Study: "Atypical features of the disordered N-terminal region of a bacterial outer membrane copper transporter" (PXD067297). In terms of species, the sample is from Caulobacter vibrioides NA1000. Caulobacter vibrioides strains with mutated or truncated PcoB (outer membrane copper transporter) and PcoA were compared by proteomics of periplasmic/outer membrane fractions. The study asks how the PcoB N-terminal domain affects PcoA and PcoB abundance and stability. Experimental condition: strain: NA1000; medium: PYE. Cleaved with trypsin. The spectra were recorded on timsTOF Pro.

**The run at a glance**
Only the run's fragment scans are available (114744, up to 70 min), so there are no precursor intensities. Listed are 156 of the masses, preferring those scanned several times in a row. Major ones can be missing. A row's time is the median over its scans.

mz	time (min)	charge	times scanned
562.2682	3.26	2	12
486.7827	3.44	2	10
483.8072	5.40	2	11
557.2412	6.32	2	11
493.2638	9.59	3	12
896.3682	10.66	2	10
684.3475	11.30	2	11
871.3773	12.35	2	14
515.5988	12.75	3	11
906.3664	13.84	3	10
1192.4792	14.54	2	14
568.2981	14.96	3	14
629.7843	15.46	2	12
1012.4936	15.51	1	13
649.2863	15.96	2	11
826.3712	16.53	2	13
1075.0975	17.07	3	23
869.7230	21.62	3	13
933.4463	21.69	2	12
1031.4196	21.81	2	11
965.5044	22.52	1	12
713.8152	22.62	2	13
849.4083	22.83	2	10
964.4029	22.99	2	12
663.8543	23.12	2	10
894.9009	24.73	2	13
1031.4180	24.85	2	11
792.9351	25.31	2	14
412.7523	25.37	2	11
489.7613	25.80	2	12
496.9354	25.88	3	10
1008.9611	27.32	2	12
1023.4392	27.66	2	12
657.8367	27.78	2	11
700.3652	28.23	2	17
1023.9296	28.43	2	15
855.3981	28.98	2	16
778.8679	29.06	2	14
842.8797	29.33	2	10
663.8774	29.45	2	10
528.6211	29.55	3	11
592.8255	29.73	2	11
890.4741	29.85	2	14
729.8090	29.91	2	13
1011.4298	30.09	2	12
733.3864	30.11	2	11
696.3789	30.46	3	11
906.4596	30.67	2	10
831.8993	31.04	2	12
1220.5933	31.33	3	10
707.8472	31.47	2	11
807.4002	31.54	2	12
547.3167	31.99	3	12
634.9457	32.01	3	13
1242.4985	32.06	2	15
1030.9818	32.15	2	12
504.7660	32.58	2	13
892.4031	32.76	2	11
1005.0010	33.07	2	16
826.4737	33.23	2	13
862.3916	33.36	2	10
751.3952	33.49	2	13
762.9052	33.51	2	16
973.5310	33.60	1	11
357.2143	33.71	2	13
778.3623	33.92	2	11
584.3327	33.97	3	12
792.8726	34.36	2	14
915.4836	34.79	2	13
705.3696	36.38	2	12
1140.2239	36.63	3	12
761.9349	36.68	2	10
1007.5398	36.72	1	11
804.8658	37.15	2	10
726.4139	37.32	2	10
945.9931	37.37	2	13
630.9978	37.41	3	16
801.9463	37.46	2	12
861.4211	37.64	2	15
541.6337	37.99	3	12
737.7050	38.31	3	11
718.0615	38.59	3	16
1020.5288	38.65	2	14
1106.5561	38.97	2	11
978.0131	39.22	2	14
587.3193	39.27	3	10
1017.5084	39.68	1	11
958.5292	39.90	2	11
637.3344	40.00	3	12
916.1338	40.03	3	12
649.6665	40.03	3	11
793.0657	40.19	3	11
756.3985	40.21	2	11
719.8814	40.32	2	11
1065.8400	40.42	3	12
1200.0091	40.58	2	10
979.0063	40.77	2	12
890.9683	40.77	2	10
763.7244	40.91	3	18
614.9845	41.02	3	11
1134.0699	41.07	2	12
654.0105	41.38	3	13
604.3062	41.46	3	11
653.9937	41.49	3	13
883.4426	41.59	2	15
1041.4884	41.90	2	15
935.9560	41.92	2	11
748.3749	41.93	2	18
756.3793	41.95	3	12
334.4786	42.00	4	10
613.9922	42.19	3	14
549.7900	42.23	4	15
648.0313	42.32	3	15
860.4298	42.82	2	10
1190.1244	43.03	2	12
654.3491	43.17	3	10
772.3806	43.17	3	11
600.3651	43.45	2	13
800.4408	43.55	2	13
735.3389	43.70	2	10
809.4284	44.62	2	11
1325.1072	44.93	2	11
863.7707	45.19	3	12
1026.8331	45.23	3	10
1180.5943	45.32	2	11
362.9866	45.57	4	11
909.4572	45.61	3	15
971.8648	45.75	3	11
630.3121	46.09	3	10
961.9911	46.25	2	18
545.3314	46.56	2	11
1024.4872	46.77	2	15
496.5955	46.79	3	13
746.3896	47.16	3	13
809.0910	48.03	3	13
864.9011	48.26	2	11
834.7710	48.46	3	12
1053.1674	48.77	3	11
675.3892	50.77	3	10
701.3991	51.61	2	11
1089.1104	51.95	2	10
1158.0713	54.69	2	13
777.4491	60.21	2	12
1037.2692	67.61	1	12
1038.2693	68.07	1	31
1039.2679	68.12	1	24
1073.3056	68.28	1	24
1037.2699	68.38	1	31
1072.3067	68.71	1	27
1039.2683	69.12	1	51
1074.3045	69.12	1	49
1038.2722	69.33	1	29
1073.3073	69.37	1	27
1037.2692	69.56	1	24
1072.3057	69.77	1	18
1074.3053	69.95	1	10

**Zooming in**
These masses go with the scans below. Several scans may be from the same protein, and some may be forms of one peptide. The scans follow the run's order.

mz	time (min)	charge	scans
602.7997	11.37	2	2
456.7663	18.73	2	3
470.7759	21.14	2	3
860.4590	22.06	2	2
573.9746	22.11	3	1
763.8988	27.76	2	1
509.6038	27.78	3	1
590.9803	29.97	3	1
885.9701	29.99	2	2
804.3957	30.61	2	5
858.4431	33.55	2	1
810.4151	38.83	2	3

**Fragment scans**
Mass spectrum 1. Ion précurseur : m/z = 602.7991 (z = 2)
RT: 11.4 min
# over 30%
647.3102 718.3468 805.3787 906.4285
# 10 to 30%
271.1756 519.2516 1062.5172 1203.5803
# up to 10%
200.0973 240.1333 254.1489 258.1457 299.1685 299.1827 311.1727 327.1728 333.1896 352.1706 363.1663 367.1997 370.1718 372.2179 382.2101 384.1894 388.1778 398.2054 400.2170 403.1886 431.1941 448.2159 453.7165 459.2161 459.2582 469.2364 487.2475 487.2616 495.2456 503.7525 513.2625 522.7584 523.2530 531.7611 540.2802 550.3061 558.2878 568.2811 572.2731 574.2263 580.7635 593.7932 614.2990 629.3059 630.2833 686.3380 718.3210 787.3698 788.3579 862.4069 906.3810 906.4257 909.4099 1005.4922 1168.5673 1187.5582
Putative peptide: AAGVTSAQADASR
Chance of being right: 0.99
Protein: Multidrug resistance protein A, efflux pump (CCNA_03830, A0A0H3CCL9)
Annotation:
* 240.1333 = GVT-18 internal
* 258.1457 = GVT internal
* 271.1756 = a4
* 299.1685 = b4
* 333.1896 = y3
* 382.2101 = b5-18
* 400.2170 = b5
* 403.1886 = y8^2
* 431.1941 = y4-17
* 448.2159 = y4
* 453.7165 = y9^2
* 459.2582 = a6
* 469.2364 = b6-18
* 487.2475 = b6
* 519.2516 = y5
* 522.7584 = y11-18^2
* 523.2530 = y11-17^2
* 531.7611 = y11^2
* 540.2802 = b7-18
* 558.2878 = b7
* 593.7932 = parent-18^2
* 629.3059 = y6-18
* 630.2833 = y6-17
* 647.3102 = y6
* 686.3380 = b8
* 718.3468 = y7
* 787.3698 = y8-18
* 788.3579 = y8-17
* 805.3787 = y8
* 906.4285 = y9
* 1005.4922 = y10
* 1062.5172 = y11

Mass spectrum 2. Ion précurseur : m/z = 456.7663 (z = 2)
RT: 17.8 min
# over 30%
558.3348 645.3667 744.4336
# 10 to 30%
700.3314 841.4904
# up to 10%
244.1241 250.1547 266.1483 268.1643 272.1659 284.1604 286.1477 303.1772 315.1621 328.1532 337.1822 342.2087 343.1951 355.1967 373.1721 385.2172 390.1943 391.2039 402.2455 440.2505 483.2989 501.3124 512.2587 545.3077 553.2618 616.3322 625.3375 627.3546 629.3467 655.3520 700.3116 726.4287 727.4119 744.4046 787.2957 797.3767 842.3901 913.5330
Putative peptide: APVSGVVGAR
Chance of being right: 0.99
Protein: Multidrug resistance protein A, efflux pump (CCNA_03830, A0A0H3CCL9)
Annotation:
* 250.1547 = b3-18
* 266.1483 = PVS-18 internal
* 268.1643 = b3
* 284.1604 = PVS internal
* 286.1477 = y3-17
* 303.1772 = y3
* 343.1951 = VSGV internal
* 355.1967 = b4
* 385.2172 = y4-17
* 402.2455 = y4
* 440.2505 = PVSGV internal
* 501.3124 = y5
* 558.3348 = y6
* 627.3546 = y7-18
* 645.3667 = y7
* 726.4287 = y8-18
* 727.4119 = y8-17
* 744.4336 = y8
* 841.4904 = y9
Probable co-eluting peptide: GGPFYNEK, 2+, precursor 456.22. Ions: y3 390.1943, y4 553.2618, y5 700.3314, y6 797.3767

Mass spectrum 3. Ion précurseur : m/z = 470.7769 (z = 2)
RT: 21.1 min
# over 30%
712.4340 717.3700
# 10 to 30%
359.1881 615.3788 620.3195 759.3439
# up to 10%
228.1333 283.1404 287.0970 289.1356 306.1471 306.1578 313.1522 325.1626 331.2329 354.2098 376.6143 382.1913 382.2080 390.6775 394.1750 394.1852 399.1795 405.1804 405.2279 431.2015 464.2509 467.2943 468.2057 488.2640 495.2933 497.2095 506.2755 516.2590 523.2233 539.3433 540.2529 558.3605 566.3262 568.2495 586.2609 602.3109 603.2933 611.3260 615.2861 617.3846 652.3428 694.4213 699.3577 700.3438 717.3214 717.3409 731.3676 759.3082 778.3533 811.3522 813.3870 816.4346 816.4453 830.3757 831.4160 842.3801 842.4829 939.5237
Putative peptide: VEPGQVLAK
Chance of being right: 0.98
Protein: Multidrug resistance protein A, efflux pump (CCNA_03830, A0A0H3CCL9)
Annotation:
* 283.1404 = PGQ internal
* 331.2329 = y3
* 382.2080 = PGQV internal
* 495.2933 = PGQVL internal
* 558.3605 = y5
* 566.3262 = PGQVLA internal
* 615.3788 = y6
* 712.4340 = y7

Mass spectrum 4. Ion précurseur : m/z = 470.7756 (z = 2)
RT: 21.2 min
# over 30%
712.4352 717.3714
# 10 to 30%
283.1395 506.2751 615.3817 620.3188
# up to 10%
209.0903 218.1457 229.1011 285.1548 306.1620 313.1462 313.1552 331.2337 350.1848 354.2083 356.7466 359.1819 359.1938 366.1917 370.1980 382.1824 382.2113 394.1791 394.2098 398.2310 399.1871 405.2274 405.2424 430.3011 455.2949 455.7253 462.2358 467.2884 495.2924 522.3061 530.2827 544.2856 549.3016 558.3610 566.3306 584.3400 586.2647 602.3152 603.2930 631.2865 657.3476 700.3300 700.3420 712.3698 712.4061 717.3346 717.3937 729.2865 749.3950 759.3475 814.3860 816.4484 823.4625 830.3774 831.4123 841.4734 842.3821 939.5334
The same precursor as scan 3 and at about the same time. The peaks in common include scan 3's y3, y5, y6 and y7.
Putative peptide: VEPGQVLAK
Chance of being right: 0.99
Protein: Multidrug resistance protein A, efflux pump (CCNA_03830, A0A0H3CCL9)
Annotation:
* 283.1395 = PGQ internal
* 285.1548 = GQV internal
* 331.2337 = y3
* 382.2113 = PGQV internal
* 430.3011 = y4
* 495.2924 = PGQVL internal
* 558.3610 = y5
* 566.3306 = PGQVLA internal
* 615.3817 = y6
* 712.4352 = y7
* 823.4625 = y8-18
* 841.4734 = y8

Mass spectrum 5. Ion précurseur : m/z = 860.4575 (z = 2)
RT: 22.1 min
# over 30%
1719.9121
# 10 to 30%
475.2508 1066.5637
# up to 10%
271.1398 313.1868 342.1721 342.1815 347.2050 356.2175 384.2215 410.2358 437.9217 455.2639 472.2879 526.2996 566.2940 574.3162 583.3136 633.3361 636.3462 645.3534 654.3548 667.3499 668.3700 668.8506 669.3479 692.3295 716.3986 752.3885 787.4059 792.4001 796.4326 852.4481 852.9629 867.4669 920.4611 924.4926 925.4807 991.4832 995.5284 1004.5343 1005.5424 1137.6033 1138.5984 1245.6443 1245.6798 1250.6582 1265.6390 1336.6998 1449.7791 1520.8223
Putative peptide: AQAIAQAAAAHAAVEQAK
Chance of being right: 0.99
Protein: Multidrug resistance protein A, efflux pump (CCNA_03830, A0A0H3CCL9)
Annotation:
* 271.1398 = b3
* 313.1868 = QAI internal
* 384.2215 = b4
* 455.2639 = b5
* 475.2508 = y4
* 566.2940 = b6-17
* 574.3162 = y5
* 583.3136 = b6
* 633.3361 = y13^2
* 636.3462 = b7-18
* 645.3534 = y6
* 654.3548 = b7
* 668.8506 = y14^2
* 669.3479 = y14^2 isotope
* 716.3986 = y7
* 752.3885 = y16-17^2
* 787.4059 = b17^2
* 796.4326 = b9
* 867.4669 = b10
* 924.4926 = y9
* 995.5284 = y10
* 1004.5343 = b11
* 1005.5424 = b11 isotope
* 1066.5637 = y11
* 1137.6033 = y12
* 1138.5984 = y12 isotope
* 1245.6798 = b14
* 1265.6390 = y13
* 1336.6998 = y14
* 1449.7791 = y15
* 1520.8223 = y16
* 1719.9121 = parent

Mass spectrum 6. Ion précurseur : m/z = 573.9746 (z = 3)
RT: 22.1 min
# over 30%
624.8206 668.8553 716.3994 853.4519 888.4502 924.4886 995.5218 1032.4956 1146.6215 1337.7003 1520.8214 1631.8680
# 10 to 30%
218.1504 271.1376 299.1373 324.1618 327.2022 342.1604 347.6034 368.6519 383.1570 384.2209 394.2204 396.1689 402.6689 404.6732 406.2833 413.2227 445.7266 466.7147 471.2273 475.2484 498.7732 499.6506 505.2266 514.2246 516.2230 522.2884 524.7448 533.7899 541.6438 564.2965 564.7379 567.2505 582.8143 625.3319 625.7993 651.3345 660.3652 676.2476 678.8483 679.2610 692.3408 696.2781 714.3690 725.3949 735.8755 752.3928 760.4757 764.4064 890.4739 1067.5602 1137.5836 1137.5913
The same neutral mass as scan 5, at another charge and at about the same time. Recurring here: scan 5's b4, y4, y7, y9, y10, y12, y14^2 and y16.
Putative peptide: AQAIAQAAAAHAAVEQAK
Chance of being right: 0.99
Protein: Multidrug resistance protein A, efflux pump (CCNA_03830, A0A0H3CCL9)
Annotation:
* 218.1504 = y2
* 271.1376 = b3
* 384.2209 = b4
* 475.2484 = y4
* 533.7899 = y11^2
* 624.8206 = y13-17^2
* 668.8553 = y14^2
* 678.8483 = b15-18^2
* 716.3994 = y7
* 725.3949 = b8
* 752.3928 = y16-17^2
* 853.4519 = y8
* 924.4886 = y9
* 995.5218 = y10
* 1137.5913 = y12
* 1146.6215 = b13
* 1520.8214 = y16
* 1631.8680 = y17-17

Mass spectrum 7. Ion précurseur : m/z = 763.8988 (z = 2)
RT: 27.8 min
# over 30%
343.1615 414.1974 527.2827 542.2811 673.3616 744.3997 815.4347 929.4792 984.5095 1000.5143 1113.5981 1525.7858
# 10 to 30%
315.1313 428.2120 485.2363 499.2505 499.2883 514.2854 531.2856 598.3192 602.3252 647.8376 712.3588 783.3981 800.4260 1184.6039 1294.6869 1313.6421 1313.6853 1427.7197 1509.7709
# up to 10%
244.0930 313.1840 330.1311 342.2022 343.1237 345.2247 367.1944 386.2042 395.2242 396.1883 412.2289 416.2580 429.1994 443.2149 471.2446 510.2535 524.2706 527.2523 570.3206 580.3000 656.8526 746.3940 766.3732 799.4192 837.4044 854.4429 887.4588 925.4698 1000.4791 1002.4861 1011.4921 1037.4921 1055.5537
Putative peptide: VDQAIANAAAADAAVR
Chance of being right: 0.99
Protein: Multidrug resistance protein A, efflux pump (CCNA_03830, A0A0H3CCL9)
Annotation:
* 244.0930 = DQ internal
* 313.1840 = QAI internal
* 315.1313 = DQA internal
* 343.1615 = b3
* 345.2247 = y3
* 386.2042 = a4
* 396.1883 = b4-18
* 414.1974 = b4
* 416.2580 = y4
* 428.2120 = DQAI internal
* 499.2883 = a5
* 510.2535 = b5-17
* 527.2827 = b5
* 531.2856 = y5
* 570.3206 = a6
* 598.3192 = b6
* 602.3252 = y6
* 656.8526 = y14^2
* 673.3616 = y7
* 712.3588 = b7
* 744.3997 = y8
* 766.3732 = b8-17
* 783.3981 = b8
* 815.4347 = y9
* 837.4044 = b9-17
* 854.4429 = b9
* 925.4698 = b10
* 929.4792 = y10
* 1000.5143 = y11
* 1113.5981 = y12
* 1294.6869 = y14-18
* 1427.7197 = y15
Probable co-eluting peptide: VLEEAPSPALSAEGR, 2+, precursor 763.39. Ions: b3 342.2022, b4 471.2446, b5 542.2811, y8 800.4260, y9 887.4588, y10 984.5095

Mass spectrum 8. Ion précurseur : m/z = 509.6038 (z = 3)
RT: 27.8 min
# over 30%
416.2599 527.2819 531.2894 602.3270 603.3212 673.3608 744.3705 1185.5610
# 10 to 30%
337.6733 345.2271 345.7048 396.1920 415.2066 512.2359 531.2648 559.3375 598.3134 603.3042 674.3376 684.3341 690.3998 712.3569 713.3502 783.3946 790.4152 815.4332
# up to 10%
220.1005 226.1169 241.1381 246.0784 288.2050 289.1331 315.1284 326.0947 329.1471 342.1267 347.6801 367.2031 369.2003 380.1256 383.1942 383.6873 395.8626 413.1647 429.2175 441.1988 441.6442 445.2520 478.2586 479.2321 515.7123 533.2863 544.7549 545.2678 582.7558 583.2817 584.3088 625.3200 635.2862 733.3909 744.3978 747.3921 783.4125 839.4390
Same neutral mass as scan 7, in a different charge state and at about the same time. Recurring here: that scan's b8, y3, y4, y5, y6, y7, y8 and y9.
Putative peptide: VDQAIANAAAADAAVR
Chance of being right: 0.99
Protein: Multidrug resistance protein A, efflux pump (CCNA_03830, A0A0H3CCL9)
Annotation:
* 315.1284 = DQA internal
* 329.1471 = AAAD internal
* 345.2271 = y3
* 396.1920 = b4-18
* 416.2599 = y4
* 527.2819 = b5
* 531.2894 = y5
* 584.3088 = y6-18
* 598.3134 = b6
* 602.3270 = y6
* 673.3608 = y7
* 712.3569 = b7
* 744.3978 = y8
* 783.3946 = b8
* 815.4332 = y9
Probable co-eluting peptide: EDVPDEVAAAYHGR, 3+, precursor 510.24. Ions: y3 369.2003, b4 441.1988, y6 674.3376, y11 1185.5610

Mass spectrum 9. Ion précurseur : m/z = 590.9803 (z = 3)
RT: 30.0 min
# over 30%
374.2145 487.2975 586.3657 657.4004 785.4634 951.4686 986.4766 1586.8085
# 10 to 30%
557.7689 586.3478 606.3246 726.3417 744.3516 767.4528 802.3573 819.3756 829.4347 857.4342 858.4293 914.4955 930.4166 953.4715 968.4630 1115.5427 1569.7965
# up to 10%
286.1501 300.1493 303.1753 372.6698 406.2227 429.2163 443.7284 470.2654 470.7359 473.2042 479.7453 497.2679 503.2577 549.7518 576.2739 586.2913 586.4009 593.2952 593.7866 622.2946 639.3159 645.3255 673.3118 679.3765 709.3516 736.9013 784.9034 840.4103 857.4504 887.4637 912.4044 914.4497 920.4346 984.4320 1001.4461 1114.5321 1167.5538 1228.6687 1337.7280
Putative peptide: AIDDKNSLEQAVIAQR
Chance of being right: 0.99
Protein: Multidrug resistance protein A, efflux pump (CCNA_03830, A0A0H3CCL9)
Annotation:
* 286.1501 = y2-17
* 303.1753 = y2
* 374.2145 = y3
* 429.2163 = b8^2
* 470.2654 = y4-17
* 487.2975 = y4
* 557.7689 = b10^2
* 586.3657 = y5
* 593.2952 = b11^2
* 606.3246 = y11-17^2
* 639.3159 = b6-18
* 657.4004 = y6
* 726.3417 = b7-18
* 744.3516 = b7
* 784.9034 = y14-18^2
* 785.4634 = y7
* 829.4347 = a8
* 840.4103 = b8-17
* 857.4342 = b8
* 914.4955 = y8
* 968.4630 = b9-18
* 986.4766 = b9
* 1114.5321 = b10
* 1167.5538 = b11-18
* 1228.6687 = y11
* 1569.7965 = y14-17
* 1586.8085 = y14

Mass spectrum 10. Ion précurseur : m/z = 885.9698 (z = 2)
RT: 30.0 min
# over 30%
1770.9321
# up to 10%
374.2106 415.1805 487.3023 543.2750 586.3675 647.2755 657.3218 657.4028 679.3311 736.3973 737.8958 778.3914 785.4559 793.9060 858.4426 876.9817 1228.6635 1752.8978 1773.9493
Same neutral mass as scan 9, in a different charge state and at about the same time. Shared peaks include scan 9's y3, y4, y5, y6, y7 and y11.
Putative peptide: AIDDKNSLEQAVIAQR
Chance of being right: 0.99
Protein: Multidrug resistance protein A, efflux pump (CCNA_03830, A0A0H3CCL9)
Annotation:
* 374.2106 = y3
* 415.1805 = b4
* 487.3023 = y4
* 543.2750 = b5
* 586.3675 = y5
* 657.3218 = b6
* 657.4028 = y6
* 736.3973 = y13^2
* 785.4559 = y7
* 793.9060 = y14^2
* 1228.6635 = y11
* 1770.9321 = parent

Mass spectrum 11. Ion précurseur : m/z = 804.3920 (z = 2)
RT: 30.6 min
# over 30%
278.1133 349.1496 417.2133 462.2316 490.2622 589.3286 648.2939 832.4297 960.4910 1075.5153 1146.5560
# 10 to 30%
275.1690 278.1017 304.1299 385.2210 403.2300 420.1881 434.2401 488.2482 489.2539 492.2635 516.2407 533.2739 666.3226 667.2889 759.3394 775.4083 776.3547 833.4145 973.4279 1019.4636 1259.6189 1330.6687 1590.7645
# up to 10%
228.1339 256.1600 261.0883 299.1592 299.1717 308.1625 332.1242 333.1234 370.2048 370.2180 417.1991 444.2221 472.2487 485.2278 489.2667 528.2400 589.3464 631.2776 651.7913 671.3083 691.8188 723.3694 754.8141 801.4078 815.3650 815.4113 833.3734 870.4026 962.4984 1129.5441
Putative peptide: YNALADQGWVSQQK
Chance of being right: 0.99
Protein: Multidrug resistance protein A, efflux pump (CCNA_03830, A0A0H3CCL9)
Annotation:
* 261.0883 = b2-17
* 275.1690 = y2
* 278.1133 = b2
* 299.1717 = NAL internal
* 332.1242 = b3-17
* 349.1496 = b3
* 370.2048 = NALA internal
* 385.2210 = y3-18
* 403.2300 = y3
* 434.2401 = a4
* 444.2221 = b4-18
* 462.2316 = b4
* 472.2487 = y4-18
* 490.2622 = y4
* 516.2407 = b5-17
* 533.2739 = b5
* 589.3286 = y5
* 631.2776 = b6-17
* 648.2939 = b6
* 759.3394 = b7-17
* 775.4083 = y6
* 776.3547 = b7
* 815.3650 = b8-18
* 815.4113 = y7-17
* 832.4297 = y7
* 833.3734 = b8
* 960.4910 = y8
* 1019.4636 = b9
* 1075.5153 = y9
* 1129.5441 = y10-17
* 1146.5560 = y10
* 1259.6189 = y11
* 1330.6687 = y12

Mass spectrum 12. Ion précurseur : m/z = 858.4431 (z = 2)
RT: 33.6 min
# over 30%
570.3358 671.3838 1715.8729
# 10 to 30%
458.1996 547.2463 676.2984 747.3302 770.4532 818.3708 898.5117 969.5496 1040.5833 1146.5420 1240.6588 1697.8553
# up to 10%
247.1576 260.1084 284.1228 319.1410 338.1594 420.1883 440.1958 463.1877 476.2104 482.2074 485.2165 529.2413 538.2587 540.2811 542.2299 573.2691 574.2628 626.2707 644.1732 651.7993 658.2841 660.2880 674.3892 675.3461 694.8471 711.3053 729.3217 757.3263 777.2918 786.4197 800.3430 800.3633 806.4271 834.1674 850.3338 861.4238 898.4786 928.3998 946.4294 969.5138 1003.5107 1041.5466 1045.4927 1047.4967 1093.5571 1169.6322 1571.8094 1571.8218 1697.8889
Putative peptide: SGPSFAEAAQVTPQVAR
Chance of being right: 0.99
Protein: Multidrug resistance protein A, efflux pump (CCNA_03830, A0A0H3CCL9)
Annotation:
* 458.1996 = b5-18
* 476.2104 = b5
* 529.2413 = b6-18
* 547.2463 = b6
* 570.3358 = y5
* 658.2841 = b7-18
* 671.3838 = y6
* 676.2984 = b7
* 729.3217 = b8-18
* 747.3302 = b8
* 770.4532 = y7
* 786.4197 = y15^2
* 800.3633 = b9-18
* 818.3708 = b9
* 898.5117 = y8
* 946.4294 = b10
* 969.5496 = y9
* 1040.5833 = y10
* 1045.4927 = b11
* 1146.5420 = b12
* 1169.6322 = y11
* 1240.6588 = y12
* 1571.8218 = y15
* 1715.8729 = parent

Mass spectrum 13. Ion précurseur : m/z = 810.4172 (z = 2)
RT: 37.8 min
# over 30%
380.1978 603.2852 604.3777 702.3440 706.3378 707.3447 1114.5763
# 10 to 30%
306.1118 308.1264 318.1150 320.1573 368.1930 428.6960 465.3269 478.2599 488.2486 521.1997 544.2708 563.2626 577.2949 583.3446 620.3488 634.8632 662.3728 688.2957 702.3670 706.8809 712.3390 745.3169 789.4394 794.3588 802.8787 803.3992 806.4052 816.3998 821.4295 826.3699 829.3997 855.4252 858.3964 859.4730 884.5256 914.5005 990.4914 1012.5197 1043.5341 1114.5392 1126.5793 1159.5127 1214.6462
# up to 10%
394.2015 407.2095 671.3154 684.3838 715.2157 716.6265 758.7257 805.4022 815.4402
Putative peptide: VSGYVAEVLVADNQR
Chance of being right: 0.90
Protein: Multidrug resistance protein A, efflux pump (CCNA_03830, A0A0H3CCL9)
Annotation:
* 320.1573 = GYV internal
* 488.2486 = b5-18
* 577.2949 = b6
* 603.2852 = y5
* 702.3440 = y6
* 706.3378 = b7
* 805.4022 = b8
* 815.4402 = y7
* 914.5005 = y8
* 1043.5341 = y9
* 1114.5763 = y10

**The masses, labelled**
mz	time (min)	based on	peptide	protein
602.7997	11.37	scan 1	AAGVTSAQADASR	Multidrug resistance protein A, efflux pump (A0A0H3CCL9)
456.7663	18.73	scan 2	APVSGVVGAR	Multidrug resistance protein A, efflux pump (A0A0H3CCL9)
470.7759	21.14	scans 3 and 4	VEPGQVLAK	Multidrug resistance protein A, efflux pump (A0A0H3CCL9)
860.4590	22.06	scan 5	AQAIAQAAAAHAAVEQAK	Multidrug resistance protein A, efflux pump (A0A0H3CCL9)
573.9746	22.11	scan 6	AQAIAQAAAAHAAVEQAK	Multidrug resistance protein A, efflux pump (A0A0H3CCL9)
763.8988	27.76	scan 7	VDQAIANAAAADAAVR	Multidrug resistance protein A, efflux pump (A0A0H3CCL9)
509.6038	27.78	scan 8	VDQAIANAAAADAAVR	Multidrug resistance protein A, efflux pump (A0A0H3CCL9)
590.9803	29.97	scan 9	AIDDKNSLEQAVIAQR	Multidrug resistance protein A, efflux pump (A0A0H3CCL9)
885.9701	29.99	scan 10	AIDDKNSLEQAVIAQR	Multidrug resistance protein A, efflux pump (A0A0H3CCL9)
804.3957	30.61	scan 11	YNALADQGWVSQQK	Multidrug resistance protein A, efflux pump (A0A0H3CCL9)
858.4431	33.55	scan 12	SGPSFAEAAQVTPQVAR	Multidrug resistance protein A, efflux pump (A0A0H3CCL9)
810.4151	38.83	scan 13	VSGYVAEVLVADNQR	Multidrug resistance protein A, efflux pump (A0A0H3CCL9)

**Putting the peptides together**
- Scans 1, 2, 3, 4, 5, 6, 7, 8, 9, 10, 11, 12 and 13: 9 peptides of Multidrug resistance protein A, efflux pump (CCNA_03830, A0A0H3CCL9). These scans cover residues 57-80, 90-134, 142-155, 192-209, 219-228 and 348-364 of its 369 residues.